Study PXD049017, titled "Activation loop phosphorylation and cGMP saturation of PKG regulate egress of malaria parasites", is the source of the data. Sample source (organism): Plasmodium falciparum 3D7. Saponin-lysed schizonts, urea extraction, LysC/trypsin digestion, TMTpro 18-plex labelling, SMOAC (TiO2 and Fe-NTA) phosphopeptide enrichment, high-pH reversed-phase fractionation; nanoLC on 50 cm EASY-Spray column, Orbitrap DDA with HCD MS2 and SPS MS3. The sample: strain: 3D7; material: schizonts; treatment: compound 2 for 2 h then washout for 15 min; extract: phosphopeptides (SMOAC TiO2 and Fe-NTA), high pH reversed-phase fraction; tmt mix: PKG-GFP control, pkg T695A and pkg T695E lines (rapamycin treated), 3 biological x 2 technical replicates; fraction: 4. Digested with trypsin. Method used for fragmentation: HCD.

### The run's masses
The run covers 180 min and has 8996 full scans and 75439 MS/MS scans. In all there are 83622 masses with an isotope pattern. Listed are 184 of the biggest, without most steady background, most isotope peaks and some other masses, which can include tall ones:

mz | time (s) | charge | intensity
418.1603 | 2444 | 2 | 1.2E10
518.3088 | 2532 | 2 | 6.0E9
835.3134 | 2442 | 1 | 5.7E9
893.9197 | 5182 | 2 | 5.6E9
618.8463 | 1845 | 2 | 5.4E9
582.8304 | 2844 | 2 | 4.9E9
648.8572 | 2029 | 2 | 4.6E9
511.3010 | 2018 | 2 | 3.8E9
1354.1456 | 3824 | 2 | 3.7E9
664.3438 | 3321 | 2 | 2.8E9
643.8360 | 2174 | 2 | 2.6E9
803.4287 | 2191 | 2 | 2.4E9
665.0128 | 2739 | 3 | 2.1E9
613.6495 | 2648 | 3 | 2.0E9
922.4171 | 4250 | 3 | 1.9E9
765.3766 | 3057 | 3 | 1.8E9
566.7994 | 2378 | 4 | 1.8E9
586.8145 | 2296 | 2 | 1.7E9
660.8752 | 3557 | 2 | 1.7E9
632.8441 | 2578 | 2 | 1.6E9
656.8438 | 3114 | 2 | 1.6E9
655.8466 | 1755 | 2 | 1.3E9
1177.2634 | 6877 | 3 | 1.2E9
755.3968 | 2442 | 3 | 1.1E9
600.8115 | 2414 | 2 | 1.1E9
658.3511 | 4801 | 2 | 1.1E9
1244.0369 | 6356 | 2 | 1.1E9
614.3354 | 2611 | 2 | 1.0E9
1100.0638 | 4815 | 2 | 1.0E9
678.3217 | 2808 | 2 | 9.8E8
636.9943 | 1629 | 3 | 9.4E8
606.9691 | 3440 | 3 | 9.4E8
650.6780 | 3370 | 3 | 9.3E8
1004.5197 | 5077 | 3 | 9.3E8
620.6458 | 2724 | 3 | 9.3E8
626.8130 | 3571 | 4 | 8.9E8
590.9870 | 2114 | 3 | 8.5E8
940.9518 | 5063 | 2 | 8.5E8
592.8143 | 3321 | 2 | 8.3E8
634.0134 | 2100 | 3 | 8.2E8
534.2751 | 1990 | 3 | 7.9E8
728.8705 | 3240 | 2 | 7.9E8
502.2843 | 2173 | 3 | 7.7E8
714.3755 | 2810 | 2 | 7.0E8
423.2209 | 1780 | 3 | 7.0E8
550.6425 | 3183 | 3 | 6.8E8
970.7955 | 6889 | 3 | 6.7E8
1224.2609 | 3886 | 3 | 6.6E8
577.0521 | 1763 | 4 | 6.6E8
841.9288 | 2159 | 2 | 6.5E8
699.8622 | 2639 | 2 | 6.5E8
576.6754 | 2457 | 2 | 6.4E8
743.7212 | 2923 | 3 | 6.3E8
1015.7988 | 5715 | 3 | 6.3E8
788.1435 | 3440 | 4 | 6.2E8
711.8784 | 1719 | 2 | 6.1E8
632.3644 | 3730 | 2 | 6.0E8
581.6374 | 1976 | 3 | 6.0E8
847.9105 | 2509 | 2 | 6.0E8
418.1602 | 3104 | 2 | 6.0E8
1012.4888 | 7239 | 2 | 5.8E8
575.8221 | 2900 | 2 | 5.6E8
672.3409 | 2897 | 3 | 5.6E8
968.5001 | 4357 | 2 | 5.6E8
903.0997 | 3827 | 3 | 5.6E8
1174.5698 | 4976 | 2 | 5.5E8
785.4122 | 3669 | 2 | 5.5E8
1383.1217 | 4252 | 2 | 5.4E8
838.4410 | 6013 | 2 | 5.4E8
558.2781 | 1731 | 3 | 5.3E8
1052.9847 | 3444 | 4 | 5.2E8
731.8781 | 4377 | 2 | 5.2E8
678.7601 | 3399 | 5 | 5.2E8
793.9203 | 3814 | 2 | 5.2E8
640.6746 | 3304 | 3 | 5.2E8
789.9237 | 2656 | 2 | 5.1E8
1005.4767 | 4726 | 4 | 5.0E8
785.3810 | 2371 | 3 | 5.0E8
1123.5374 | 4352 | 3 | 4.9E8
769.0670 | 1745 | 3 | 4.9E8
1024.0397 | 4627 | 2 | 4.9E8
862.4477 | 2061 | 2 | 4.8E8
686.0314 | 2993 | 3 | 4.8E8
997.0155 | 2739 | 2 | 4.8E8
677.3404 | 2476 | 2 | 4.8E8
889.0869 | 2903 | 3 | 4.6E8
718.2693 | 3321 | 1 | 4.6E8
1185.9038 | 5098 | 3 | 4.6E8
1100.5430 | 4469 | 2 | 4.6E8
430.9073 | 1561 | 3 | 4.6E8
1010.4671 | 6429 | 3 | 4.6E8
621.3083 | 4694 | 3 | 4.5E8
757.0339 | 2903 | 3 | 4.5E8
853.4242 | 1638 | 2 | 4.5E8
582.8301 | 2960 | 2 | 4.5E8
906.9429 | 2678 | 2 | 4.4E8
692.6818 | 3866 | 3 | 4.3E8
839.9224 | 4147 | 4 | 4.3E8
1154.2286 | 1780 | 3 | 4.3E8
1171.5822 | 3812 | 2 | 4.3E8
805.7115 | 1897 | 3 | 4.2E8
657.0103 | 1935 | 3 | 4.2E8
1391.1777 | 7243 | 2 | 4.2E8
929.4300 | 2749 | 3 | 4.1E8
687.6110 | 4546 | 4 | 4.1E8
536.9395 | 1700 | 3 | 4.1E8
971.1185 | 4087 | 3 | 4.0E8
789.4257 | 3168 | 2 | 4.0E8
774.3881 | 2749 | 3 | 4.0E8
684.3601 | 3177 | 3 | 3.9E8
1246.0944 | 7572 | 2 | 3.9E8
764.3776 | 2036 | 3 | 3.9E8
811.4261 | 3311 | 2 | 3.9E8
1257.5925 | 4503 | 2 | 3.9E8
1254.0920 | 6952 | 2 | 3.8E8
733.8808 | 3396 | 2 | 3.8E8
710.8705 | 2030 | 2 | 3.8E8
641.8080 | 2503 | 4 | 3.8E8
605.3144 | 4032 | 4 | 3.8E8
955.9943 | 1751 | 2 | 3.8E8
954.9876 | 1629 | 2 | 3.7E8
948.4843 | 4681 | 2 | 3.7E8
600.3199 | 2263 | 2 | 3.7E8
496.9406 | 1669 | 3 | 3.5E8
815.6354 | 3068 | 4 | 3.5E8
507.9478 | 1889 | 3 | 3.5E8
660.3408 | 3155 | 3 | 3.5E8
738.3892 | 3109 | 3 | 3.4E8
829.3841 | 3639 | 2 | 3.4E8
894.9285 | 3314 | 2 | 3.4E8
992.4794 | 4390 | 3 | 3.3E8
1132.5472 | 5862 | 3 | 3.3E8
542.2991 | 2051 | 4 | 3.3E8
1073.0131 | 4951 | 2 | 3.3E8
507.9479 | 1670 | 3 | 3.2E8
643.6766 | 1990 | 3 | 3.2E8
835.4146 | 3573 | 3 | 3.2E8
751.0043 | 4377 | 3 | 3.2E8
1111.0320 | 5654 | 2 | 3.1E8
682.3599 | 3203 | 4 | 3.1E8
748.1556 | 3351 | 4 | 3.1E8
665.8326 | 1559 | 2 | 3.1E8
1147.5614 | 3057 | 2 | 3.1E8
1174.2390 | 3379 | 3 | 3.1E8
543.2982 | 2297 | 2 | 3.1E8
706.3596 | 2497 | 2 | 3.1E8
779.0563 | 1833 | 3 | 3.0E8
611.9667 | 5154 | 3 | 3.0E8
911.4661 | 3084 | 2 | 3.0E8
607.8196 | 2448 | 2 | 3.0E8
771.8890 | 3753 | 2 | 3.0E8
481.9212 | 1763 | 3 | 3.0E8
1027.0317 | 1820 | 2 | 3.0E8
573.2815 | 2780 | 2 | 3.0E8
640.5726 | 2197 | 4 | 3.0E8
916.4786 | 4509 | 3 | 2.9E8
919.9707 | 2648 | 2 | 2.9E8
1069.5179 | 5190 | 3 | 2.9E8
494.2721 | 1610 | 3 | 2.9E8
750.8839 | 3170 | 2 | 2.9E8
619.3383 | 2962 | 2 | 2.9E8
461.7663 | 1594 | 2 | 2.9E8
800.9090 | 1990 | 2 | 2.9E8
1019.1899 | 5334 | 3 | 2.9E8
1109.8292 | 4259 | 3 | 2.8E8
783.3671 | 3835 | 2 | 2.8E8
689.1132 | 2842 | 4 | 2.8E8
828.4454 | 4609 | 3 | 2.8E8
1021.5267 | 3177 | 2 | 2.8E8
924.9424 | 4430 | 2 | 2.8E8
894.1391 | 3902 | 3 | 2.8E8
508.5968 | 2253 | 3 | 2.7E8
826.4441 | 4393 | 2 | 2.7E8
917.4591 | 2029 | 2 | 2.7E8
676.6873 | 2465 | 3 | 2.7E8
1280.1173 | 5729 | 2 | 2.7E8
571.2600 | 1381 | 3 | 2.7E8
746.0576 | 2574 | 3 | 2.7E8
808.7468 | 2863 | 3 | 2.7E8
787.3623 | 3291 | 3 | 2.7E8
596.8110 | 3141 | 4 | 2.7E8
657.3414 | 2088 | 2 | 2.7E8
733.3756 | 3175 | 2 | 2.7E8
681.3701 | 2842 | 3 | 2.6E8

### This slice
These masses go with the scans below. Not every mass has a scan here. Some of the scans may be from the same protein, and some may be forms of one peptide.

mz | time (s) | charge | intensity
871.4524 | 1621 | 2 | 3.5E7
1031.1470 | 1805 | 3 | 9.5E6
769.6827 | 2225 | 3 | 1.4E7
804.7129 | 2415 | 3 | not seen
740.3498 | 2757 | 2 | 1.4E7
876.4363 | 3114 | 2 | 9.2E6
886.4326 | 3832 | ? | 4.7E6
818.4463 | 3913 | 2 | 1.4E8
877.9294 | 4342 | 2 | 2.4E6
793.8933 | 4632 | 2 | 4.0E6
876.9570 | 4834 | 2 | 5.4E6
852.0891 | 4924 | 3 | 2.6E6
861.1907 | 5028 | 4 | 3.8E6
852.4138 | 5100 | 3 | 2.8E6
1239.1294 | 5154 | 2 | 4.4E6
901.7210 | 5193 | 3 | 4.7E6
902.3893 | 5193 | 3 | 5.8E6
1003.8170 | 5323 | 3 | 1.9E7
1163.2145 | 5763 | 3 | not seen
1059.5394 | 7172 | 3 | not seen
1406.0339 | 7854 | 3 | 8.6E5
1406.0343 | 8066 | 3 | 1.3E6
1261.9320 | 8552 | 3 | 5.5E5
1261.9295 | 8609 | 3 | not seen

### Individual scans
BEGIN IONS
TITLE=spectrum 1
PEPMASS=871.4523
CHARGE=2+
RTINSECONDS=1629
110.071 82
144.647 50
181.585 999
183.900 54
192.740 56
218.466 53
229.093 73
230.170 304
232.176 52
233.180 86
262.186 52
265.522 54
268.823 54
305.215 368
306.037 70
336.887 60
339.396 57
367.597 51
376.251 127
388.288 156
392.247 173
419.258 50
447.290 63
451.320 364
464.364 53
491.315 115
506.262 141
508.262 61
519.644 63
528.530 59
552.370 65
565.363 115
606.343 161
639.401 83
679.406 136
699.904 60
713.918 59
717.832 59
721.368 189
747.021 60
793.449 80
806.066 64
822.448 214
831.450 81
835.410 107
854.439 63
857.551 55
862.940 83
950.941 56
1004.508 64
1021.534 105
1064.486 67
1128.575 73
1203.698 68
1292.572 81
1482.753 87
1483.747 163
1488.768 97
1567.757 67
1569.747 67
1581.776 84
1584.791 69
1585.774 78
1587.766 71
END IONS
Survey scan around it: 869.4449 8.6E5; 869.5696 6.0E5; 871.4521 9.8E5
Fragment annotation: 451.320 [y(1)] | 565.363 [y(2)] | 679.406 [y(3)] | 793.449 [y(4)] | 1021.534 [y(6)] | 392.247 [b(1)] | 491.315 [b(2)] | 606.343 [b(3)] | 721.368 [b(4)] | 835.410 [b(5)] | 1004.508 [y(6)-NH3] | 862.940 [prec-NH3 2+] | 305.215 [whole tag]
Proposed peptides:
1) (tmtpro)-SVDDNNNNNK(tmtpro), probability 99%
Source protein: NOT family protein, putative (PF3D7_1417200, Q8ILS4)

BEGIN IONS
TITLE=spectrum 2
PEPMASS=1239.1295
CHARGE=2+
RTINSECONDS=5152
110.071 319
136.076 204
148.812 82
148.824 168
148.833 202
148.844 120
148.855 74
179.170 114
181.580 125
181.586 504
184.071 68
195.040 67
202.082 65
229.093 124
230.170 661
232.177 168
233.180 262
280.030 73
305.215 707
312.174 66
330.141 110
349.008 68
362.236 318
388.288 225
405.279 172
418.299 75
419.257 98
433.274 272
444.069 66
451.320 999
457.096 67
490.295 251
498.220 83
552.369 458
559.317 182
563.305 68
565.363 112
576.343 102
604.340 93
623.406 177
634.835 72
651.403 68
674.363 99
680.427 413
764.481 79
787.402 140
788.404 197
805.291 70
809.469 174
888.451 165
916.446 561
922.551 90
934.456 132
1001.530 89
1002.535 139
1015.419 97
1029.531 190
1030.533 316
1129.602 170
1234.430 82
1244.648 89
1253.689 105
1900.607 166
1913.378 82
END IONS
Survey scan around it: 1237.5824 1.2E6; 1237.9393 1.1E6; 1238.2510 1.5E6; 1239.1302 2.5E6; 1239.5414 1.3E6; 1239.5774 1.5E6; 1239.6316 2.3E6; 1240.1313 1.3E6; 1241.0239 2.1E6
Fragment annotation: 451.320 [y(1)] | 552.369 [y(2)] | 623.406 [y(3)] | 680.427 [y(4)] | 809.469 [y(5)] | 922.551 [y(6)] | 362.236 [b(1)] | 433.274 [b(2)] | 490.295 [b(3)] | 559.317 [b(4)-H3PO4] | 787.402 [b(6)-H3PO4] | 916.446 [b(7)-H3PO4] | 1029.531 [b(8)-H3PO4] | 405.279 [a(2)] | 330.141 [int NNT] | 305.215 [whole tag]
Proposed peptides:
1) (tmtpro)-GAGS(ph)NNEIVNNTLEGATK(tmtpro), probability 99%
Source protein: NOT family protein, putative (PF3D7_1417200, Q8ILS4)

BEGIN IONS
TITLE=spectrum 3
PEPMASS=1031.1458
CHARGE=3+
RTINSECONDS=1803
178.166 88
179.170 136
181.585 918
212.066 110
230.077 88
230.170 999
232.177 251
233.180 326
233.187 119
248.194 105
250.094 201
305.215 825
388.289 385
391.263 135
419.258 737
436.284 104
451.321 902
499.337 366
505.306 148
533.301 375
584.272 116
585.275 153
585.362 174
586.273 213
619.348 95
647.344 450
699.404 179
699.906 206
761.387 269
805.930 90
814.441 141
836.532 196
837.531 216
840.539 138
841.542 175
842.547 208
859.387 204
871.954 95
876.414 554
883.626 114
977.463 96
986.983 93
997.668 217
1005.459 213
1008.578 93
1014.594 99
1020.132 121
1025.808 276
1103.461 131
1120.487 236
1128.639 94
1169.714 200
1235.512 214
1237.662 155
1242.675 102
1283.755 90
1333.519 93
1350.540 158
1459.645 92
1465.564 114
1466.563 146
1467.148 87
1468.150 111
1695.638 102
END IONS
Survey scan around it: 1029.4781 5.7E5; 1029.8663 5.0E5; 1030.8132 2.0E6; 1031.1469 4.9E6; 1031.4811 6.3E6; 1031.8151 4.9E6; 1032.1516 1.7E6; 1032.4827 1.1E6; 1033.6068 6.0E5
Fragment annotation: 451.321 [y(1)] | 883.626 [y(2)] | 997.668 [y(3)] | 499.337 [y(3) 2+] | 1169.714 [y(5)] | 585.362 [y(5) 2+] | 1283.755 [y(6)] | 699.404 [y(7) 2+] | 419.258 [b(1)] | 533.301 [b(2)] | 647.344 [b(3)] | 761.387 [b(4)] | 876.414 [b(5)] | 1005.459 [b(6)] | 1120.487 [b(7)] | 1235.512 [b(8)] | 1350.540 [b(9)] | 1465.564 [b(10)] | 859.387 [b(5)-NH3] | 1103.461 [b(7)-NH3] | 1333.519 [b(9)-NH3] | 391.263 [a(1)] | 505.306 [a(2)] | 619.348 [a(3)] | 977.463 [a(6)] | 230.077 [int ND] | 305.215 [whole tag] | 699.906 [y(7) 2+ M+1] | 1466.563 [b(10) M+1]
Proposed peptides:
1) (tmtpro)-NNNNDEDDDDNDNNGDNK(tmtpro)K(tmtpro), probability 99%
Source protein: NOT family protein, putative (PF3D7_1417200, Q8ILS4)

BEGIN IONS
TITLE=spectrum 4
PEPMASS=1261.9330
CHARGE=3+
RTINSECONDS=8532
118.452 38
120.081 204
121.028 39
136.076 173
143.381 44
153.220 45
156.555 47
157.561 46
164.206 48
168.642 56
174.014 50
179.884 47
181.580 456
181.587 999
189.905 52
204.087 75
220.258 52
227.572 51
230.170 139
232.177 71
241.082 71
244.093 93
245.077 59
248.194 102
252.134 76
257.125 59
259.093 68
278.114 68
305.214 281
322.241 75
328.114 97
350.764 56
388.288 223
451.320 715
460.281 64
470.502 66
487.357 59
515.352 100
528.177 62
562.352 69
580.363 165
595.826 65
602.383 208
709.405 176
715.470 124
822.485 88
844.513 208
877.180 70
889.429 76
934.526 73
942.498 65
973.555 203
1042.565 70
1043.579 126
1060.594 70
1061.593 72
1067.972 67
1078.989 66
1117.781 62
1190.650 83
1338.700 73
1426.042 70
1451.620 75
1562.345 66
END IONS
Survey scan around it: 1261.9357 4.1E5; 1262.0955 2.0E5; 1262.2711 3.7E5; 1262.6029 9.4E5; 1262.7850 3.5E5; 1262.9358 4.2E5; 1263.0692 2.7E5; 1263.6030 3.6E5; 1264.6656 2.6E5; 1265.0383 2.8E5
Fragment annotation: 451.320 [y(1)] | 580.363 [y(2)] | 709.405 [y(3)] | 822.485 [y(4)] | 515.352 [b(2)] | 602.383 [b(3)] | 715.470 [b(4)] | 844.513 [b(5)] | 973.555 [b(6)] | 562.352 [y(2)-H2O] | 1060.594 [y(6)-H2O] | 487.357 [a(2)] | 120.081 [immonium F] | 305.214 [whole tag] | 1061.593 [y(6)-H2O M+1]
Proposed peptides:
1) (tmtpro)-PLSIEES(ph)FENSEESEESVADIQQLEEK(tmtpro), probability 40%
2) (tmtpro)-PLSIEESFENS(ph)EESEESVADIQQLEEK(tmtpro), probability 40%
3) (tmtpro)-PLSIEESFENSEES(ph)EESVADIQQLEEK(tmtpro), probability 5%
4) (tmtpro)-PLSIEESFENSEESEES(ph)VADIQQLEEK(tmtpro), probability 5%
Same sequence; the site is what is uncertain.
Source protein: Calmodulin (PF3D7_1246400, Q8I4W8)

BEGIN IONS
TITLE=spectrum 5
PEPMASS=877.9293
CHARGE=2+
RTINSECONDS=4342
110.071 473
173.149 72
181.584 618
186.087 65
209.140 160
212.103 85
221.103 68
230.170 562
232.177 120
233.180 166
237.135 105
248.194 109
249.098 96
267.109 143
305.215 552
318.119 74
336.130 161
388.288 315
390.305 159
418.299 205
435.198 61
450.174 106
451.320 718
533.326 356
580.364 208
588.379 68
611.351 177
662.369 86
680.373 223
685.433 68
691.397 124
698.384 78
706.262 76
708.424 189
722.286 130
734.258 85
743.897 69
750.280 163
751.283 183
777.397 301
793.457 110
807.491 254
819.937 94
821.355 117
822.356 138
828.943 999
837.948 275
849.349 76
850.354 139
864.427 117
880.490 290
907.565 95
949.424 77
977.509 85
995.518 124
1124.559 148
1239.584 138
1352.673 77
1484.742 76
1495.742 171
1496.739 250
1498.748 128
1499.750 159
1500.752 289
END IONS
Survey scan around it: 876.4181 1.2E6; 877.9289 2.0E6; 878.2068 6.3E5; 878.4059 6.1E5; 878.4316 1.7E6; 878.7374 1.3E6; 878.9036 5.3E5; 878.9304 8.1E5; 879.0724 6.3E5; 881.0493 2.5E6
Fragment annotation: 451.320 [y(1)] | 611.351 [y(2)] | 418.299 [b(1)] | 533.326 [b(2)] | 662.369 [b(3)] | 777.397 [b(4)] | 864.427 [b(5)] | 977.509 [b(6)] | 680.373 [y(3)-H3PO4] | 793.457 [y(4)-H3PO4] | 880.490 [y(5)-H3PO4] | 995.518 [y(6)-H3PO4] | 1124.559 [y(7)-H3PO4] | 1239.584 [y(8)-H3PO4] | 390.305 [a(1)] | 828.943 [prec-H3PO4 2+] | 305.215 [whole tag]
Proposed peptides:
1) (tmtpro)-IDEDSLS(ph)C(cam)K(tmtpro), probability 99%
Source protein: NOT family protein, putative (PF3D7_1417200, Q8ILS4)

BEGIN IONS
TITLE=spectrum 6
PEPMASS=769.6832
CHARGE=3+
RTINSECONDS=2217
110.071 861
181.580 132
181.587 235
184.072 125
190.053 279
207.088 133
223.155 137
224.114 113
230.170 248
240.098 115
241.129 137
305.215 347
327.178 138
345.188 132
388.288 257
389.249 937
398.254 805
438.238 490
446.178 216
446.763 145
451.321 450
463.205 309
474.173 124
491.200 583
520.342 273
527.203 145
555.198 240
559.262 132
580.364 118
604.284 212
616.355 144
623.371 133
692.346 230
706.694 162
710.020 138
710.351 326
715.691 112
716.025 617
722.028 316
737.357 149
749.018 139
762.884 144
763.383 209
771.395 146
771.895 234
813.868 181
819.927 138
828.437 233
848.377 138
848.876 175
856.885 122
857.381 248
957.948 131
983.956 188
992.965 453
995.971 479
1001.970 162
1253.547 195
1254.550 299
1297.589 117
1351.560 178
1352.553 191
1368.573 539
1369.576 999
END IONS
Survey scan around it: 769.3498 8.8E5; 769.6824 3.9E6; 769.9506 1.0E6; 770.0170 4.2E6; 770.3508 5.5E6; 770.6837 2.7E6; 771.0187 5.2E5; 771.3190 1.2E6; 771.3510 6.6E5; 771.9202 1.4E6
Fragment annotation: 451.321 [y(1)] | 438.238 [y(4) 2+] | 190.053 [b(1)] | 555.198 [b(4)] | 520.342 [y(2)-H3PO4] | 389.249 [y(4)-H3PO4 2+] | 446.763 [y(5)-H3PO4 2+] | 771.395 [y(10)-H3PO4 2+] | 240.098 [b(2)-CH4SO] | 491.200 [b(4)-CH4SO] | 604.284 [b(5)-CH4SO] | 1253.547 [b(10)-CH4SO] | 1368.573 [b(11)-CH4SO] | 527.203 [a(4)] | 110.071 [immonium H] | 305.215 [whole tag] | 771.895 [y(10)-H3PO4 2+ M+1] | 1254.550 [b(10)-CH4SO M+1]
Proposed peptides:
1) (ac)-M(ox)NNHIC(cam)AFRDDTRS(ph)K(tmtpro), probability 80%
2) (ac)-M(ox)NNHIC(cam)AFRDDT(ph)RSK(tmtpro), probability 15%
Same sequence; the site is what is uncertain.
Source protein: Palmitoyltransferase (PF3D7_1121000, Q8IIF7)

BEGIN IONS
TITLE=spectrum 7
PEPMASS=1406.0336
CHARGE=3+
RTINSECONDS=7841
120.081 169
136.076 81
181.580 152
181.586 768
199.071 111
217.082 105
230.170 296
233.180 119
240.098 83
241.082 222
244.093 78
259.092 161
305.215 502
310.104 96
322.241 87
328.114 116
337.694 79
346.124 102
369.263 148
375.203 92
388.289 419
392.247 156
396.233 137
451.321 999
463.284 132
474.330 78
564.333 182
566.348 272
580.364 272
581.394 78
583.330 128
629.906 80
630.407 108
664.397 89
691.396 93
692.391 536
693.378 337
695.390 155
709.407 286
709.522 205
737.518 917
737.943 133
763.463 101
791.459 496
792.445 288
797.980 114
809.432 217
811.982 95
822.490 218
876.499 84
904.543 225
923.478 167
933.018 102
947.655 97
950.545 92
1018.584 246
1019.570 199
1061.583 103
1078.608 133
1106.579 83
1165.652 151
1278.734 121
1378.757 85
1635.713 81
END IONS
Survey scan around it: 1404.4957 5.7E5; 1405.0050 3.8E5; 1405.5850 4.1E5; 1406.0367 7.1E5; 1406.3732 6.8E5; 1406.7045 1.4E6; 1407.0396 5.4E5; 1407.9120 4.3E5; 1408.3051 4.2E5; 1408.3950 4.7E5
Fragment annotation: 451.321 [y(1)] | 580.364 [y(2)] | 709.407 [y(3)] | 822.490 [y(4)] | 950.545 [y(5)] | 1078.608 [y(6)] | 737.518 [b(1)] | 369.263 [b(1) 2+] | 947.655 [b(3)] | 474.330 [b(3) 2+] | 691.396 [y(3)-H2O] | 1061.583 [y(6)-NH3] | 629.906 [b(6)-H3PO4 2+] | 737.943 [b(8)-H3PO4 2+] | 933.018 [b(11)-H3PO4 2+] | 709.522 [a(1)] | 328.114 [int EES-H2O] | 346.124 [int EES] | 120.081 [immonium F] | 305.215 [whole tag] | 630.407 [b(6)-H3PO4 2+ M+1]
Proposed peptides:
1) (tmtpro)-K(tmtpro)PLS(ph)IEESFENSEESEESVADIQQLEEK(tmtpro), probability 80%
2) (tmtpro)-K(tmtpro)PLSIEES(ph)FENSEESEESVADIQQLEEK(tmtpro), probability 10%
Same sequence; the site is what is uncertain.
Source protein: Calmodulin (PF3D7_1246400, Q8I4W8)

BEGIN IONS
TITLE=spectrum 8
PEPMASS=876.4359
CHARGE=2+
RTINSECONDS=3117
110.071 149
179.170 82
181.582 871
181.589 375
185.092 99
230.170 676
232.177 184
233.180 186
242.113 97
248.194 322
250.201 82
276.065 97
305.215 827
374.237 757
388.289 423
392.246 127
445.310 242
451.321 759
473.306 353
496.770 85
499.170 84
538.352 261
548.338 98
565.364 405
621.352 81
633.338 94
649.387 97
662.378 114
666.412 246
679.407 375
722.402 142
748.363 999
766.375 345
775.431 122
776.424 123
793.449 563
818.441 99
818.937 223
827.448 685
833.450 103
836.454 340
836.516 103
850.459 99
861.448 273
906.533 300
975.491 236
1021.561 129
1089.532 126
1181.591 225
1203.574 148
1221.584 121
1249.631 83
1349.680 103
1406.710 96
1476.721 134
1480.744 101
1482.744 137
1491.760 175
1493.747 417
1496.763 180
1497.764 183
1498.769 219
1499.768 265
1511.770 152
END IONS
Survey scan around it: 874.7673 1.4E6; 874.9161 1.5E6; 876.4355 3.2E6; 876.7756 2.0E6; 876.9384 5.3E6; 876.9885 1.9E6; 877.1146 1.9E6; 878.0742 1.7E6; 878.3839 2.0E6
Fragment annotation: 451.321 [y(1)] | 565.364 [y(2)] | 679.407 [y(3)] | 793.449 [y(4)] | 906.533 [y(5)] | 1021.561 [y(6)] | 1181.591 [y(7)] | 548.338 [y(2)-NH3] | 662.378 [y(3)-NH3] | 776.424 [y(4)-NH3] | 473.306 [b(2)-H3PO4] | 633.338 [b(3)-H3PO4] | 748.363 [b(4)-H3PO4] | 861.448 [b(5)-H3PO4] | 975.491 [b(6)-H3PO4] | 1089.532 [b(7)-H3PO4] | 1203.574 [b(8)-H3PO4] | 827.448 [prec-H3PO4 2+] | 305.215 [whole tag]
Proposed peptides:
1) (tmtpro)-S(ph)VC(cam)DINNNK(tmtpro), probability 99%
Source protein: NOT family protein, putative (PF3D7_1417200, Q8ILS4)

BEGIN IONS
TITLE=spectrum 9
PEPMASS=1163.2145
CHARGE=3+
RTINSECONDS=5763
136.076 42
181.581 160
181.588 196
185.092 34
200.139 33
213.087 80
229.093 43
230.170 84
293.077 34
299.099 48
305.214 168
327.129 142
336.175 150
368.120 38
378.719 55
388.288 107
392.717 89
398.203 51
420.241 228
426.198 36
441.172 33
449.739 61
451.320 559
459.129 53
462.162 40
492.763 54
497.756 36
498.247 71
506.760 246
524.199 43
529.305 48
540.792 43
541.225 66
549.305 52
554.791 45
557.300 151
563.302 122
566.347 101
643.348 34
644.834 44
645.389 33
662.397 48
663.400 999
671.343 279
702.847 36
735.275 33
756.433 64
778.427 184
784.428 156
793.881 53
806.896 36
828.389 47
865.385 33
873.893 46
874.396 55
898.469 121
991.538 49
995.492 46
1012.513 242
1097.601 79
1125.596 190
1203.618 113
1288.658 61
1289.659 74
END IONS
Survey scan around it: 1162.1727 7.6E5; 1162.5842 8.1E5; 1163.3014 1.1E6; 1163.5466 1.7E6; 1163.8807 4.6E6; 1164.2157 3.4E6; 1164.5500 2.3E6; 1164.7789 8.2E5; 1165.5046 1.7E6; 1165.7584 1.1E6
Fragment annotation: none
Proposed peptides: no reliable match

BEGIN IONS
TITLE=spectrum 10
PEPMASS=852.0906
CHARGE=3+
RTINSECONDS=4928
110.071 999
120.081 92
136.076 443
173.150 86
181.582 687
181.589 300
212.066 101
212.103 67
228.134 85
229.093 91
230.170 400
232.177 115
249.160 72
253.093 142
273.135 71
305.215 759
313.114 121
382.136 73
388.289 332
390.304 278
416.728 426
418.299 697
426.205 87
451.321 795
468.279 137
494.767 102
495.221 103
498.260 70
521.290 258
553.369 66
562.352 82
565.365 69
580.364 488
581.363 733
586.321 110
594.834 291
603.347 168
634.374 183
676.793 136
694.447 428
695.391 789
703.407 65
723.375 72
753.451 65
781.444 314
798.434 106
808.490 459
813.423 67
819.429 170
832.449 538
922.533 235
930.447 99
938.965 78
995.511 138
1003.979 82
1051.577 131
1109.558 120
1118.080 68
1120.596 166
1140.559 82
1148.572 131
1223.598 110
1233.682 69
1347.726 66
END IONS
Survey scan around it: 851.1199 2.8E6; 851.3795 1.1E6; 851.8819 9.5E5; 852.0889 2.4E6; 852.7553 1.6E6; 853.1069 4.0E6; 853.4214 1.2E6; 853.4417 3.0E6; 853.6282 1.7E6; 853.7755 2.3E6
Fragment annotation: 451.321 [y(1)] | 580.364 [y(2)] | 695.391 [y(3)] | 832.449 [y(4)] | 416.728 [y(4) 2+] | 995.511 [y(5)] | 498.260 [y(5) 2+] | 1109.558 [y(6)] | 1223.598 [y(7)] | 418.299 [b(1)] | 581.363 [b(2)] | 694.447 [b(3)] | 808.490 [b(4)] | 922.533 [b(5)] | 1051.577 [b(6)] | 562.352 [y(2)-H2O] | 1120.596 [b(7)-H3PO4] | 1233.682 [b(8)-H3PO4] | 1347.726 [b(9)-H3PO4] | 938.965 [b(13)-H3PO4 2+] | 390.304 [a(1)] | 553.369 [a(2)] | 819.429 [prec-H3PO4 3+] | 228.134 [int LN] | 229.093 [int NN] | 253.093 [int HD] | 382.136 [int HDE] | 110.071 [immonium H] | 136.076 [immonium Y] | 305.215 [whole tag]
Proposed peptides:
1) (tmtpro)-LYLNNES(ph)LNNYHDEK(tmtpro), probability 99%
Source protein: NOT family protein, putative (PF3D7_1417200, Q8ILS4)

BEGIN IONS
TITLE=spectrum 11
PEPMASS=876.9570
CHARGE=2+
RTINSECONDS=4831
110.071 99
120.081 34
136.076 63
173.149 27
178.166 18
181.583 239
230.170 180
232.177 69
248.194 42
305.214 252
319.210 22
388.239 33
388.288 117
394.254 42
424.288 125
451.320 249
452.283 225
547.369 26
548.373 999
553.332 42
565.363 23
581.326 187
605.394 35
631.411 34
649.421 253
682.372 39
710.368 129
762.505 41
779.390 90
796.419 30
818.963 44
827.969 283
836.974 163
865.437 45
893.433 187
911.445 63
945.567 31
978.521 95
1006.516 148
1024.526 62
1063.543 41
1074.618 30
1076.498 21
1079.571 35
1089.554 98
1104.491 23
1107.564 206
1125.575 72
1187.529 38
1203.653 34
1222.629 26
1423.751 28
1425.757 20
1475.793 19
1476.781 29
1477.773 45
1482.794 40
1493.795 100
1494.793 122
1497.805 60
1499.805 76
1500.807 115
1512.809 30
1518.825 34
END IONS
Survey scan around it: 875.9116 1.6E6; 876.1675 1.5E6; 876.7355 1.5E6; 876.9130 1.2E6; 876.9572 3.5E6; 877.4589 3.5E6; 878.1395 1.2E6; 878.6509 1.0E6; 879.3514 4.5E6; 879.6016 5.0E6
Fragment annotation: 451.320 [y(1)] | 548.373 [y(2)] | 649.421 [y(3)] | 762.505 [y(4)] | 452.283 [b(1)] | 581.326 [b(2)] | 710.368 [b(3)] | 1104.491 [b(6)] | 631.411 [y(3)-H2O] | 945.567 [y(6)-H3PO4] | 1074.618 [y(7)-H3PO4] | 1203.653 [y(8)-H3PO4] | 779.390 [b(4)-H3PO4] | 893.433 [b(5)-H3PO4] | 1006.516 [b(6)-H3PO4] | 1107.564 [b(7)-H3PO4] | 1187.529 [b(7)-H2O] | 424.288 [a(1)] | 553.332 [a(2)] | 682.372 [a(3)] | 1076.498 [a(6)] | 827.969 [prec-H3PO4 2+] | 120.081 [immonium F] | 305.214 [whole tag]
Proposed peptides:
1) (tmtpro)-FEES(ph)NITPK(tmtpro), probability 99%
Source protein: NOT family protein, putative (PF3D7_1417200, Q8ILS4)

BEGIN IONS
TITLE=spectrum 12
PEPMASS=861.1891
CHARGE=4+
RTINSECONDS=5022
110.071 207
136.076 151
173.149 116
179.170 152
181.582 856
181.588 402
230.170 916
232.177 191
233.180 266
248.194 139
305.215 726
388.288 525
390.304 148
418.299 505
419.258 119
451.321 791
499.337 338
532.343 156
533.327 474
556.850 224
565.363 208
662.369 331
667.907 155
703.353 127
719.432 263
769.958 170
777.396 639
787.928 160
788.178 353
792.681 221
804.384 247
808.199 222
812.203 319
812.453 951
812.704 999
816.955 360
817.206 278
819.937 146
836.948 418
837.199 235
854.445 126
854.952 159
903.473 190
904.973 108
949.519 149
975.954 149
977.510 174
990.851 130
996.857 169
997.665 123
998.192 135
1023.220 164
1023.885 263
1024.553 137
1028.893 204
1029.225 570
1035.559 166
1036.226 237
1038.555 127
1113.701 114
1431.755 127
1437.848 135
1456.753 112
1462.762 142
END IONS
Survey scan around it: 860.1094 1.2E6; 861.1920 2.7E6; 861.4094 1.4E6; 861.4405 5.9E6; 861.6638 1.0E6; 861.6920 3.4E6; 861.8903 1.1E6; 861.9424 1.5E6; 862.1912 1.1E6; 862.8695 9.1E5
Fragment annotation: 451.321 [y(1)] | 997.665 [y(3)] | 499.337 [y(3) 2+] | 556.850 [y(4) 2+] | 1437.848 [y(7)] | 719.432 [y(7) 2+] | 769.958 [y(8) 2+] | 418.299 [b(1)] | 533.327 [b(2)] | 662.369 [b(3)] | 777.396 [b(4)] | 977.510 [b(6)] | 819.937 [b(9)-H3PO4 2+] | 390.304 [a(1)] | 949.519 [a(6)] | 305.215 [whole tag]
Proposed peptides:
1) (tmtpro)-IDEDSLS(ph)C(cam)K(tmtpro)S(ph)TPIDDNK(tmtpro)K(tmtpro), probability 45%
2) (tmtpro)-IDEDS(ph)LSC(cam)K(tmtpro)S(ph)TPIDDNK(tmtpro)K(tmtpro), probability 25%
3) (tmtpro)-IDEDSLS(ph)C(cam)K(tmtpro)ST(ph)PIDDNK(tmtpro)K(tmtpro), probability 10%
4) (tmtpro)-IDEDS(ph)LS(ph)C(cam)K(tmtpro)STPIDDNK(tmtpro)K(tmtpro), probability 10%
Same sequence; the site is what is uncertain.
Source protein: NOT family protein, putative (PF3D7_1417200, Q8ILS4)

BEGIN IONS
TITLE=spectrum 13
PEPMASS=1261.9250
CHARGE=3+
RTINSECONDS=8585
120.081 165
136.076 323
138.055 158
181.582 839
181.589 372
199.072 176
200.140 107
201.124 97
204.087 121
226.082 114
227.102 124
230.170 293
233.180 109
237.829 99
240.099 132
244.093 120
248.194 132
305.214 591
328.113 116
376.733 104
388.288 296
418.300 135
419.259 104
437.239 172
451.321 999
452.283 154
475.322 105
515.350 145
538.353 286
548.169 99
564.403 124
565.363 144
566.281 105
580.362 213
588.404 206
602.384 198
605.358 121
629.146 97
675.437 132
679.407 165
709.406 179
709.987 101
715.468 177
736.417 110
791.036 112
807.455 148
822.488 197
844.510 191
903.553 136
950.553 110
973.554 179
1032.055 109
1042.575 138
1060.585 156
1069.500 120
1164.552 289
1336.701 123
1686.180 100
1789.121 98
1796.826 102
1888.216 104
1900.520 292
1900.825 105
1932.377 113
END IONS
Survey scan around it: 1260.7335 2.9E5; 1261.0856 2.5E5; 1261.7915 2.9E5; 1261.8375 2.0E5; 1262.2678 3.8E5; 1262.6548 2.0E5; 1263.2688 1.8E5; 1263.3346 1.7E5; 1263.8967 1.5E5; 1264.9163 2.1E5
Fragment annotation: 451.321 [y(1)] | 580.362 [y(2)] | 709.406 [y(3)] | 822.488 [y(4)] | 950.553 [y(5)] | 515.350 [b(2)] | 602.384 [b(3)] | 715.468 [b(4)] | 844.510 [b(5)] | 973.554 [b(6)] | 1060.585 [b(7)] | 1336.701 [b(9)] | 1042.575 [b(7)-H2O] | 120.081 [immonium F] | 305.214 [whole tag]
Proposed peptides:
1) (tmtpro)-PLSIEESFENS(ph)EESEESVADIQQLEEK(tmtpro), probability 35%
2) (tmtpro)-PLSIEESFENSEES(ph)EESVADIQQLEEK(tmtpro), probability 30%
3) (tmtpro)-PLSIEESFENSEESEES(ph)VADIQQLEEK(tmtpro), probability 25%
Same sequence; the site is what is uncertain.
Source protein: Calmodulin (PF3D7_1246400, Q8I4W8)

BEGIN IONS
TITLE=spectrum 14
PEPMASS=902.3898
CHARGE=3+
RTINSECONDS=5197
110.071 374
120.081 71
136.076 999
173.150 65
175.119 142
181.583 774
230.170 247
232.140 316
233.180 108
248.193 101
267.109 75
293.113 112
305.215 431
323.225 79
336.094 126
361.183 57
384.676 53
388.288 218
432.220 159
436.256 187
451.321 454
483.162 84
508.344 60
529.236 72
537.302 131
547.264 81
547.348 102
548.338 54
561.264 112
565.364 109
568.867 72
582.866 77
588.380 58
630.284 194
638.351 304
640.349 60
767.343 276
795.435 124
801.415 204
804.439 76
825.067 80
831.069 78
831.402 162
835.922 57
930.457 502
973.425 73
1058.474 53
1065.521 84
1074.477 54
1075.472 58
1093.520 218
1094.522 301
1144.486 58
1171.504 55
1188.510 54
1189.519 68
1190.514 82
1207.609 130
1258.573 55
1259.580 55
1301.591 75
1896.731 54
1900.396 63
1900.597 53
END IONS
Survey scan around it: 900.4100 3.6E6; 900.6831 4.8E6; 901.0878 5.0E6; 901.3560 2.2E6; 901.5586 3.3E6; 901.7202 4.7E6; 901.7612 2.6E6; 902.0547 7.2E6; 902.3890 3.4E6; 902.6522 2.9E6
Fragment annotation: 175.119 [y(1)] | 232.140 [y(2)] | 361.183 [y(3)] | 432.220 [y(4)] | 561.264 [y(5)] | 436.256 [b(1)] | 537.302 [b(2)] | 638.351 [b(3)] | 801.415 [b(4)] | 930.457 [b(5)] | 1093.520 [b(6)] | 630.284 [y(6)-H3PO4] | 767.343 [y(7)-H3PO4] | 1065.521 [a(6)] | 293.113 [int YE] | 110.071 [immonium H] | 136.076 [immonium Y] | 305.215 [whole tag] | 1094.522 [b(6) M+1]
Proposed peptides:
1) (tmtpro)-MTTYEYILNTS(ph)HHS(ph)EAEGR isolated at M+2, probability 75%
2) (tmtpro)-MTTYEYILNT(ph)SHHS(ph)EAEGR isolated at M+2, probability 20%
Same sequence; the site is what is uncertain.
Source protein: Palmitoyltransferase (PF3D7_1121000, Q8IIF7)

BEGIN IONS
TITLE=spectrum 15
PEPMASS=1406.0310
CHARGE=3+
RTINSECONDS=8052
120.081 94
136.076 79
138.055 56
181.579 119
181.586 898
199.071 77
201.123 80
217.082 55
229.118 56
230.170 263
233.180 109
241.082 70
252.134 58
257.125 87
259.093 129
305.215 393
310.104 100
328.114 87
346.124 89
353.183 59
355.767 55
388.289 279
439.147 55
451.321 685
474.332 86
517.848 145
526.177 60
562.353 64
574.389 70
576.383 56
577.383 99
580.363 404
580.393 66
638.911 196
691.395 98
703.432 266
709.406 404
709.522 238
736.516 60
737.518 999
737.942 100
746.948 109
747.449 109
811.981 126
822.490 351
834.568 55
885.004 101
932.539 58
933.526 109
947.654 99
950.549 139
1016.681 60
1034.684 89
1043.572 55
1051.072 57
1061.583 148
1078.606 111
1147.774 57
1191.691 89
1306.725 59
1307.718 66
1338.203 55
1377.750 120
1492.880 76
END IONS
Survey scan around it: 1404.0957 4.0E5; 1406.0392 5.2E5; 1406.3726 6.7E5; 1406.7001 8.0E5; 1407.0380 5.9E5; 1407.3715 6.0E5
Fragment annotation: 451.321 [y(1)] | 580.363 [y(2)] | 709.406 [y(3)] | 822.490 [y(4)] | 950.549 [y(5)] | 1078.606 [y(6)] | 1191.691 [y(7)] | 1306.725 [y(8)] | 1377.750 [y(9)] | 737.518 [b(1)] | 834.568 [b(2)] | 947.654 [b(3)] | 474.332 [b(3) 2+] | 1034.684 [b(4)] | 517.848 [b(4) 2+] | 1147.774 [b(5)] | 574.389 [b(5) 2+] | 638.911 [b(6) 2+] | 703.432 [b(7) 2+] | 1492.880 [b(8)] | 746.948 [b(8) 2+] | 885.004 [b(10) 2+] | 562.353 [y(2)-H2O] | 691.395 [y(3)-H2O] | 932.539 [y(5)-H2O] | 933.526 [y(5)-NH3] | 1061.583 [y(6)-NH3] | 1016.681 [b(4)-H2O] | 737.942 [b(8)-H2O 2+] | 709.522 [a(1)] | 199.071 [int ES-H2O] | 201.123 [int LS] | 217.082 [int ES] | 229.118 [int DI] | 241.082 [int EE-H2O] | 257.125 [int QQ] | 259.093 [int EE] | 328.114 [int EES-H2O] | 346.124 [int EES] | 120.081 [immonium F] | 305.215 [whole tag] | 747.449 [b(8) 2+ M+1] | 1307.718 [y(8) M+1]
Proposed peptides:
1) (tmtpro)-K(tmtpro)PLSIEESFENS(ph)EESEESVADIQQLEEK(tmtpro), probability 35%
2) (tmtpro)-K(tmtpro)PLSIEESFENSEESEES(ph)VADIQQLEEK(tmtpro), probability 30%
3) (tmtpro)-K(tmtpro)PLSIEESFENSEES(ph)EESVADIQQLEEK(tmtpro), probability 30%
Same sequence; the site is what is uncertain.
Source protein: Calmodulin (PF3D7_1246400, Q8I4W8)

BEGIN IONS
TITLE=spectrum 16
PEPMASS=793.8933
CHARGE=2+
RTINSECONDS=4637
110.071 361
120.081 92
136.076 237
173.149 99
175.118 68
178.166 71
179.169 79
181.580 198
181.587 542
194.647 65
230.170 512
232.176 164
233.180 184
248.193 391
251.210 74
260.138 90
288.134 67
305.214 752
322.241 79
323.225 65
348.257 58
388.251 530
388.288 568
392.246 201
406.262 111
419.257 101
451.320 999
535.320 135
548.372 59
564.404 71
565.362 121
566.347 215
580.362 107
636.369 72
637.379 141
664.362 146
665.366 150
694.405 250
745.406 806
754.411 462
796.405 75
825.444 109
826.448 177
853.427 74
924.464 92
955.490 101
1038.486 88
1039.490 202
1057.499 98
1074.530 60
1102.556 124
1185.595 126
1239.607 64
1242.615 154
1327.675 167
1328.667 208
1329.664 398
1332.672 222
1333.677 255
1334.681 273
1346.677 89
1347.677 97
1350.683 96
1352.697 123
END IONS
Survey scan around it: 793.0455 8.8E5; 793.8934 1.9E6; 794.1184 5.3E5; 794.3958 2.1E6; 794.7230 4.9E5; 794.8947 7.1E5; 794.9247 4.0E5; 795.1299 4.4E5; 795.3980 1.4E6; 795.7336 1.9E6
Fragment annotation: 451.320 [y(1)] | 566.347 [y(2)] | 637.379 [y(3)] | 694.405 [y(4)] | 825.444 [y(5)] | 535.320 [b(2)-H3PO4] | 664.362 [b(3)-H3PO4] | 1038.486 [b(7)-H3PO4] | 120.081 [immonium F] | 305.214 [whole tag]
Proposed peptides:
1) (tmtpro)-T(ph)FEMGADK(tmtpro), probability 95%
Source protein: Large ribosomal subunit protein eL42 (RPL44, O97231)

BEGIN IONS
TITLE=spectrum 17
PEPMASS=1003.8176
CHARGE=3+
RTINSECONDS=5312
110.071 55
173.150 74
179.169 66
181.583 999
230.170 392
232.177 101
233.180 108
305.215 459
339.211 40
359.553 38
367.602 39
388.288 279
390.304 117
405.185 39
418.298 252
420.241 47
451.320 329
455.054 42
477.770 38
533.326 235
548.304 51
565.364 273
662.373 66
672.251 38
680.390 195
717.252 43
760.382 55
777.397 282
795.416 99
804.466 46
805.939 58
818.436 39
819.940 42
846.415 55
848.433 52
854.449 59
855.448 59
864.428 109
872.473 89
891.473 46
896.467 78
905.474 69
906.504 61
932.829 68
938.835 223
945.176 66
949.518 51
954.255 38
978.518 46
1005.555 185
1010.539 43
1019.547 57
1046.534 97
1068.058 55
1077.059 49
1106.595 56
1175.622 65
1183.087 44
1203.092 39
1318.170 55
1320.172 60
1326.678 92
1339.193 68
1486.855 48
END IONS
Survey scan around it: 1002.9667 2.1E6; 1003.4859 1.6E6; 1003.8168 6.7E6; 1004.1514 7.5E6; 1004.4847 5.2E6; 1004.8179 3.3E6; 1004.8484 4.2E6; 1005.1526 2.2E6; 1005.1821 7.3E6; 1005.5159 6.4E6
Against scan 5, the neutral mass is about 1254.59 Da heavier. The peaks in common include scan 5's b(1), b(2), b(3), b(4), b(5) and y(1).
Fragment annotation: 451.320 [y(1)] | 565.364 [y(2)] | 680.390 [y(3)] | 795.416 [y(4)] | 1005.555 [y(6)] | 1106.595 [y(7)] | 418.298 [b(1)] | 533.326 [b(2)] | 662.373 [b(3)] | 777.397 [b(4)] | 864.428 [b(5)] | 891.473 [y(5)-NH3] | 1175.622 [y(8)-H3PO4] | 804.466 [y(9)-H3PO4 2+] | 846.415 [b(5)-H2O] | 1046.534 [b(7)-H3PO4] | 819.940 [b(9)-H3PO4 2+] | 390.304 [a(1)] | 305.215 [whole tag]
Proposed peptides:
1) (tmtpro)-IDEDSLS(ph)C(cam)K(tmtpro)S(ph)TPIDDNK(tmtpro), probability 70%
2) (tmtpro)-IDEDSLS(ph)C(cam)K(tmtpro)ST(ph)PIDDNK(tmtpro), probability 25%
Same sequence; the site is what is uncertain.
Source protein: NOT family protein, putative (PF3D7_1417200, Q8ILS4)

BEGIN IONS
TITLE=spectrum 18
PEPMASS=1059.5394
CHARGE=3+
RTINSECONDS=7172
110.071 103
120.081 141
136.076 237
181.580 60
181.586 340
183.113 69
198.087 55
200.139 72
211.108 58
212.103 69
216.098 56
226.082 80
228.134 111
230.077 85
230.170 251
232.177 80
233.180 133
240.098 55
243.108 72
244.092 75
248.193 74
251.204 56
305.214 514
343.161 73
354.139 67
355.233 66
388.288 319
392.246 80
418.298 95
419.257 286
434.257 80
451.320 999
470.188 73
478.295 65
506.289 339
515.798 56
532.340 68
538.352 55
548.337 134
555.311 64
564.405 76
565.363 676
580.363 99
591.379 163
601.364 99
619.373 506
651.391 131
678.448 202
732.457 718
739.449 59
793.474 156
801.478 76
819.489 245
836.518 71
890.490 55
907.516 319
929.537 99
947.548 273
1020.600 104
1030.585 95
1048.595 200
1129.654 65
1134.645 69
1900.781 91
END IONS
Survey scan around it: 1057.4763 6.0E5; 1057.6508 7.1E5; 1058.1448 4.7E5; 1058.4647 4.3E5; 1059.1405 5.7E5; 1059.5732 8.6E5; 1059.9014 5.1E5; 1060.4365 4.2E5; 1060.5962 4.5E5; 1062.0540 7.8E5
Fragment annotation: 451.320 [y(1)] | 565.363 [y(2)] | 678.448 [y(3)] | 793.474 [y(4)] | 907.516 [y(5)] | 1020.600 [y(6)] | 1134.645 [y(7)] | 419.257 [b(1)] | 506.289 [b(2)] | 619.373 [b(3)] | 732.457 [b(4)] | 819.489 [b(5)] | 947.548 [b(6)] | 1048.595 [b(7)] | 548.337 [y(2)-NH3] | 890.490 [y(5)-NH3] | 601.364 [b(3)-H2O] | 801.478 [b(5)-H2O] | 929.537 [b(6)-H2O] | 1030.585 [b(7)-H2O] | 1129.654 [b(8)-H2O] | 478.295 [a(2)] | 591.379 [a(3)] | 198.087 [int SQ-H2O] | 200.139 [int NI-CO] | 216.098 [int SQ] | 228.134 [int NI] | 230.077 [int ND] | 243.108 [int QN] | 244.092 [int GDA] | 343.161 [int IND] | 305.214 [whole tag]
Proposed peptides:
1) (tmtpro)-NSILSQTVS(ph)LN(deam)GDAEQNINDINK(tmtpro), probability 65%
2) (tmtpro)-NSILSQTVS(ph)LNGDAEQNINDINK(tmtpro) isolated at M+1, probability 20%
The 1 Da shift has two readings: isotope or deamidation.
Source protein: NOT family protein, putative (PF3D7_1417200, Q8ILS4)

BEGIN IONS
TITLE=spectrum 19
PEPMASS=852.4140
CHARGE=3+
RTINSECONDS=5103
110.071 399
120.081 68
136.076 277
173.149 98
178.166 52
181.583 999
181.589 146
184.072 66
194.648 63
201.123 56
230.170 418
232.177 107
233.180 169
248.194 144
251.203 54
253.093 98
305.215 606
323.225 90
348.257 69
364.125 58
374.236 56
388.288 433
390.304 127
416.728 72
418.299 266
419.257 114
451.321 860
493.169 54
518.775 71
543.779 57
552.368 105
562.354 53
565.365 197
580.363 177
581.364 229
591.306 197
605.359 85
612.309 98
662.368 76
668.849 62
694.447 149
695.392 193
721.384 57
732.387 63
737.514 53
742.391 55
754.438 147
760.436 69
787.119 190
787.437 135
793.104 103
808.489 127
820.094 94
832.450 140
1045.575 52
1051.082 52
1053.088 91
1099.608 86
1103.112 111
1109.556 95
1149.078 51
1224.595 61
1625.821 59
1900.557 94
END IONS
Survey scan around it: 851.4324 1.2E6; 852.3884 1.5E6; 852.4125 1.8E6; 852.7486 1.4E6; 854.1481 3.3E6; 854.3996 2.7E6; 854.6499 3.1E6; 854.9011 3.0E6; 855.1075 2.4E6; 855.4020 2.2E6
Against scan 10, the neutral mass is about 0.97 Da heavier. Recurring here: scan 10's b(3), b(4), y(1), y(2), y(3), y(4), y(4) 2+ and y(6). Shifted by that mass: that scan's y(7) to 1224.595.
Fragment annotation: 451.321 [y(1)] | 580.363 [y(2)] | 695.392 [y(3)] | 832.450 [y(4)] | 416.728 [y(4) 2+] | 1109.556 [y(6)] | 1224.595 [y(7)] | 418.299 [b(1)] | 581.364 [b(2)] | 694.447 [b(3)] | 808.489 [b(4)] | 562.354 [y(2)-H2O] | 1625.821 [b(11)-H3PO4] | 390.304 [a(1)] | 110.071 [immonium H] | 136.076 [immonium Y] | 305.215 [whole tag]
Proposed peptides:
1) (tmtpro)-LYLNNES(ph)LN(deam)NYHDEK(tmtpro), probability 50%
2) (tmtpro)-LYLNN(deam)ES(ph)LNNYHDEK(tmtpro), probability 30%
Source protein: NOT family protein, putative (PF3D7_1417200, Q8ILS4)

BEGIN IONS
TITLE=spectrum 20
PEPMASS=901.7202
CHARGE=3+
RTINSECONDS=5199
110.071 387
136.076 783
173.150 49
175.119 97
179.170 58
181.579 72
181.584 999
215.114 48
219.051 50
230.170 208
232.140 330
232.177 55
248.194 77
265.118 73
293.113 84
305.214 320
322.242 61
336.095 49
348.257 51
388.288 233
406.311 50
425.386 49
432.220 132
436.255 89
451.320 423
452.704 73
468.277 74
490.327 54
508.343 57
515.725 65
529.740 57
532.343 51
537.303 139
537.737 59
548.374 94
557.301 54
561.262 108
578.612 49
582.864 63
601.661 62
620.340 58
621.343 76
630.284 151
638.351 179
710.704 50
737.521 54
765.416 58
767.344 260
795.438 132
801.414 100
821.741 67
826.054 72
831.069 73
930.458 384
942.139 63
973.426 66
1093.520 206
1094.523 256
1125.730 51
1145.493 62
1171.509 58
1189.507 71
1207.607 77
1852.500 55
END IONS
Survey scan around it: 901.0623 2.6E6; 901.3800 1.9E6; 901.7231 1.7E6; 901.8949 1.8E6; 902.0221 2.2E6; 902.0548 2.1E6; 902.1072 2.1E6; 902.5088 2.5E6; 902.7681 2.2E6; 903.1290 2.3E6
Fragment annotation: 175.119 [y(1)] | 232.140 [y(2)] | 432.220 [y(4)] | 561.262 [y(5)] | 436.255 [b(1)] | 537.303 [b(2)] | 638.351 [b(3)] | 801.414 [b(4)] | 930.458 [b(5)] | 1093.520 [b(6)] | 215.114 [y(2)-NH3] | 630.284 [y(6)-H3PO4] | 767.344 [y(7)-H3PO4] | 452.704 [y(8)-H3PO4 2+] | 620.340 [b(3)-H2O] | 265.118 [int TY] | 293.113 [int YE] | 110.071 [immonium H] | 136.076 [immonium Y] | 305.214 [whole tag] | 1094.523 [b(6) M+1]
Proposed peptides:
1) (tmtpro)-MTTYEYILNTS(ph)HHS(ph)EAEGR, probability 75%
2) (tmtpro)-MTTYEYILNT(ph)SHHS(ph)EAEGR, probability 25%
Same sequence; the site is what is uncertain.
Source protein: Palmitoyltransferase (PF3D7_1121000, Q8IIF7)

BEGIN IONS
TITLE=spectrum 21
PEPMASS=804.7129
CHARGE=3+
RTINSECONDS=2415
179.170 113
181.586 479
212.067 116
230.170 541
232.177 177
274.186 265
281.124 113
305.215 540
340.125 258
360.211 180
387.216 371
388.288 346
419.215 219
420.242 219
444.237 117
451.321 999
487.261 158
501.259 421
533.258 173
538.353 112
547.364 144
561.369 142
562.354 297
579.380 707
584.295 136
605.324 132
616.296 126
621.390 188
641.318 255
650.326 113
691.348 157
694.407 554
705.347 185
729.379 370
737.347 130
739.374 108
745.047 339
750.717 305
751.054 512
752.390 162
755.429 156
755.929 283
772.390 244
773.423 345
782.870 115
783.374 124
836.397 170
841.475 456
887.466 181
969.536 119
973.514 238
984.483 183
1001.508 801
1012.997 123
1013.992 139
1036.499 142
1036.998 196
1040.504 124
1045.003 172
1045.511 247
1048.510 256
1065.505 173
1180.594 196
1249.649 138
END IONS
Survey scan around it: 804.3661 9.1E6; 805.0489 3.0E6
Fragment annotation: 451.321 [y(1)] | 579.380 [y(2)] | 694.407 [y(3)] | 841.475 [y(4)] | 969.536 [y(5)] | 419.215 [b(4) 2+] | 1065.505 [b(6)] | 533.258 [b(6) 2+] | 561.369 [y(2)-H2O] | 562.354 [y(2)-NH3] | 1249.649 [y(8)-H3PO4] | 739.374 [y(10)-H3PO4 2+] | 773.423 [b(4)-CH4SO] | 887.466 [b(5)-CH4SO] | 1001.508 [b(6)-CH4SO] | 616.296 [b(8)-H3PO4 2+] | 737.347 [b(10)-H3PO4 2+] | 547.364 [a(2)] | 305.215 [whole tag]
Proposed peptides:
1) (tmtpro)-RNM(ox)DNNPS(ph)NQFDQK(tmtpro), probability 99%
Source protein: NOT family protein, putative (PF3D7_1417200, Q8ILS4)

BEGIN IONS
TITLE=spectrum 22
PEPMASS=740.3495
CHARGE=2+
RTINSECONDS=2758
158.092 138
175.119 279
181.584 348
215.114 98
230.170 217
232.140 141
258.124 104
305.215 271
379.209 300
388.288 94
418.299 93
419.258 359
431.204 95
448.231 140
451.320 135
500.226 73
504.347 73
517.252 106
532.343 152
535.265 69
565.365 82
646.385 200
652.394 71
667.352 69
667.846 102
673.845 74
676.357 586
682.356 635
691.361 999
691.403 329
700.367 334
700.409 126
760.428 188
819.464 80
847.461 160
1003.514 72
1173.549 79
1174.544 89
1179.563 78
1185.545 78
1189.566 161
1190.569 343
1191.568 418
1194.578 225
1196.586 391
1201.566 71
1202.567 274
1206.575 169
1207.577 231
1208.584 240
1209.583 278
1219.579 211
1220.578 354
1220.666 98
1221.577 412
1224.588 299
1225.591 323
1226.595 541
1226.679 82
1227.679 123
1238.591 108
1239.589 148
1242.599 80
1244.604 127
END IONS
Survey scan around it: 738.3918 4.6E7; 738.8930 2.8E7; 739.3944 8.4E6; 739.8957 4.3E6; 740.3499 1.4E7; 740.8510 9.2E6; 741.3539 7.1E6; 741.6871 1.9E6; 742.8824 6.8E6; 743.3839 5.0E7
Fragment annotation: 175.119 [y(1)] | 232.140 [y(2)] | 379.209 [y(3)] | 419.258 [b(1)] | 532.343 [b(2)] | 646.385 [b(3)] | 760.428 [b(4)] | 847.461 [b(5)] | 158.092 [y(1)-NH3] | 215.114 [y(2)-NH3] | 448.231 [y(4)-H3PO4] | 535.265 [y(5)-H3PO4] | 1003.514 [b(7)-H3PO4] | 504.347 [a(2)] | 819.464 [a(5)] | 691.361 [prec-H3PO4 2+] | 305.215 [whole tag]
Proposed peptides:
1) (tmtpro)-NLNNSSS(ph)FGR, probability 90%
2) (tmtpro)-NLNNSS(ph)SFGR, probability 5%
Same sequence; the site is what is uncertain.
Source protein: E3 ubiquitin-protein ligase CHFR (PF3D7_1205500, Q8I5Z0)

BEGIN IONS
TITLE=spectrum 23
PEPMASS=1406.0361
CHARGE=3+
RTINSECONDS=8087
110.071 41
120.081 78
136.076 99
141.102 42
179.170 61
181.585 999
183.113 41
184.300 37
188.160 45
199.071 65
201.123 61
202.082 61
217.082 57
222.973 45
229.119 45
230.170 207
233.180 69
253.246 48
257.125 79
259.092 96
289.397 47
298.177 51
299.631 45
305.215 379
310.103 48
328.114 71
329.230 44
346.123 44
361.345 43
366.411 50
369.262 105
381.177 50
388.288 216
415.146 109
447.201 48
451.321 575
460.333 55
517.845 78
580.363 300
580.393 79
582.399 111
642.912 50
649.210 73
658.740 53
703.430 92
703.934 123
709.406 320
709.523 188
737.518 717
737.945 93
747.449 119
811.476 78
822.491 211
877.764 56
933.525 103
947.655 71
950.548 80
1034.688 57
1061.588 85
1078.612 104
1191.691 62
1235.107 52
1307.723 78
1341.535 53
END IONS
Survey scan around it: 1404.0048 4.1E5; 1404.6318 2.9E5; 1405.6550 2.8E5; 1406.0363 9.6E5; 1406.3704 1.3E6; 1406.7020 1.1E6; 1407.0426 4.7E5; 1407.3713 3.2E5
Fragment annotation: 451.321 [y(1)] | 580.363 [y(2)] | 709.406 [y(3)] | 822.491 [y(4)] | 950.548 [y(5)] | 1078.612 [y(6)] | 1191.691 [y(7)] | 737.518 [b(1)] | 369.262 [b(1) 2+] | 947.655 [b(3)] | 1034.688 [b(4)] | 517.845 [b(4) 2+] | 703.430 [b(7) 2+] | 933.525 [y(5)-NH3] | 1061.588 [y(6)-NH3] | 737.945 [b(8)-H3PO4 2+] | 811.476 [b(9)-H3PO4 2+] | 709.523 [a(1)] | 183.113 [int LS-H2O] | 199.071 [int SE-H2O] | 201.123 [int LS] | 202.082 [int NS] | 217.082 [int SE] | 229.119 [int DI] | 257.125 [int QQ] | 259.092 [int EE] | 298.177 [int PLS] | 328.114 [int SEE-H2O] | 346.123 [int SEE] | 120.081 [immonium F] | 305.215 [whole tag] | 703.934 [b(7) 2+ M+1]
Proposed peptides:
1) (tmtpro)-K(tmtpro)PLSIEES(ph)FENSEESEESVADIQQLEEK(tmtpro), probability 85%
Source protein: Calmodulin (PF3D7_1246400, Q8I4W8)

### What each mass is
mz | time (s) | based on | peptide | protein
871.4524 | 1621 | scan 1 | (tmtpro)-SVDDNNNNNK(tmtpro) | NOT family protein, putative (Q8ILS4)
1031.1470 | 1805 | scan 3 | (tmtpro)-NNNNDEDDDDNDNNGDNK(tmtpro)K(tmtpro) | NOT family protein, putative (Q8ILS4)
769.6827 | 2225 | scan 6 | (ac)-M(ox)NNHIC(cam)AFRDDTRS(ph)K(tmtpro) (site uncertain) | Palmitoyltransferase (Q8IIF7)
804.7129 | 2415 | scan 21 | (tmtpro)-RNM(ox)DNNPS(ph)NQFDQK(tmtpro) | NOT family protein, putative (Q8ILS4)
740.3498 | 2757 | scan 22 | (tmtpro)-NLNNSSS(ph)FGR (site uncertain) | E3 ubiquitin-protein ligase CHFR (Q8I5Z0)
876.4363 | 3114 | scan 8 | (tmtpro)-S(ph)VC(cam)DINNNK(tmtpro) | NOT family protein, putative (Q8ILS4)
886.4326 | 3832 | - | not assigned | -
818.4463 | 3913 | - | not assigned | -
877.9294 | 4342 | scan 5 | (tmtpro)-IDEDSLS(ph)C(cam)K(tmtpro) | NOT family protein, putative (Q8ILS4)
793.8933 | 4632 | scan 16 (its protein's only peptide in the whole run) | (tmtpro)-T(ph)FEMGADK(tmtpro) | RPL44 (rests on one peptide)
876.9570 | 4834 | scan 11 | (tmtpro)-FEES(ph)NITPK(tmtpro) | NOT family protein, putative (Q8ILS4)
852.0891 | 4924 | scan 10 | (tmtpro)-LYLNNES(ph)LNNYHDEK(tmtpro) | NOT family protein, putative (Q8ILS4)
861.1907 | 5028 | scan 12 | (tmtpro)-IDEDSLS(ph)C(cam)K(tmtpro)S(ph)TPIDDNK(tmtpro)K(tmtpro) (site uncertain) | NOT family protein, putative (Q8ILS4)
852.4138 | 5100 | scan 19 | (tmtpro)-LYLNNES(ph)LN(deam)NYHDEK(tmtpro) (uncertain) | NOT family protein, putative (Q8ILS4)
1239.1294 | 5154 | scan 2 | (tmtpro)-GAGS(ph)NNEIVNNTLEGATK(tmtpro) | NOT family protein, putative (Q8ILS4)
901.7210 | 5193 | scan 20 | (tmtpro)-MTTYEYILNTS(ph)HHS(ph)EAEGR (site uncertain) | Palmitoyltransferase (Q8IIF7)
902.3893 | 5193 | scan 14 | (tmtpro)-MTTYEYILNTS(ph)HHS(ph)EAEGR isolated at M+2 (site uncertain) | Palmitoyltransferase (Q8IIF7)
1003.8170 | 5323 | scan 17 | (tmtpro)-IDEDSLS(ph)C(cam)K(tmtpro)S(ph)TPIDDNK(tmtpro) (site uncertain) | NOT family protein, putative (Q8ILS4)
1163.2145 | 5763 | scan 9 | not assigned | -
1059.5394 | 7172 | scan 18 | (tmtpro)-NSILSQTVS(ph)LN(deam)GDAEQNINDINK(tmtpro) (uncertain) | NOT family protein, putative (Q8ILS4)
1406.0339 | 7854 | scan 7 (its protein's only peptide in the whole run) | (tmtpro)-K(tmtpro)PLS(ph)IEESFENSEESEESVADIQQLEEK(tmtpro) (site uncertain) | Calmodulin (Q8I4W8) (rests on one peptide)
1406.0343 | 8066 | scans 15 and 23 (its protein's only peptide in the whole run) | (tmtpro)-K(tmtpro)PLSIEES(ph)FENSEESEESVADIQQLEEK(tmtpro) | Calmodulin (Q8I4W8) (rests on one peptide)
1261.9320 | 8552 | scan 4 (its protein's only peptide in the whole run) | (tmtpro)-PLSIEES(ph)FENSEESEESVADIQQLEEK(tmtpro) (site uncertain) | Calmodulin (Q8I4W8) (rests on one peptide)
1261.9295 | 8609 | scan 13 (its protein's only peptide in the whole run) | (tmtpro)-PLSIEESFENS(ph)EESEESVADIQQLEEK(tmtpro) (site uncertain) | Calmodulin (Q8I4W8) (rests on one peptide)

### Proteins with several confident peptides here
- Scans 1, 2, 3, 5, 8, 10, 11, 12, 17, 18, 19 and 21: 11 peptides of NOT family protein, putative (PF3D7_1417200, Q8ILS4). These scans cover residues 403-421, 745-759, 777-785, 900-908, 1033-1050, 1068-1085, 1139-1161, 1242-1251 and 2402-2415 of its 4466 residues.
- Scans 4, 7, 13, 15 and 23: 2 peptides of Calmodulin (PF3D7_1246400, Q8I4W8). These scans cover residues 44-71 of its 204 residues.
- Scans 6, 14 and 20: 2 peptides of Palmitoyltransferase (PF3D7_1121000, Q8IIF7). These scans cover residues 1-15 and 233-251 of its 293 residues.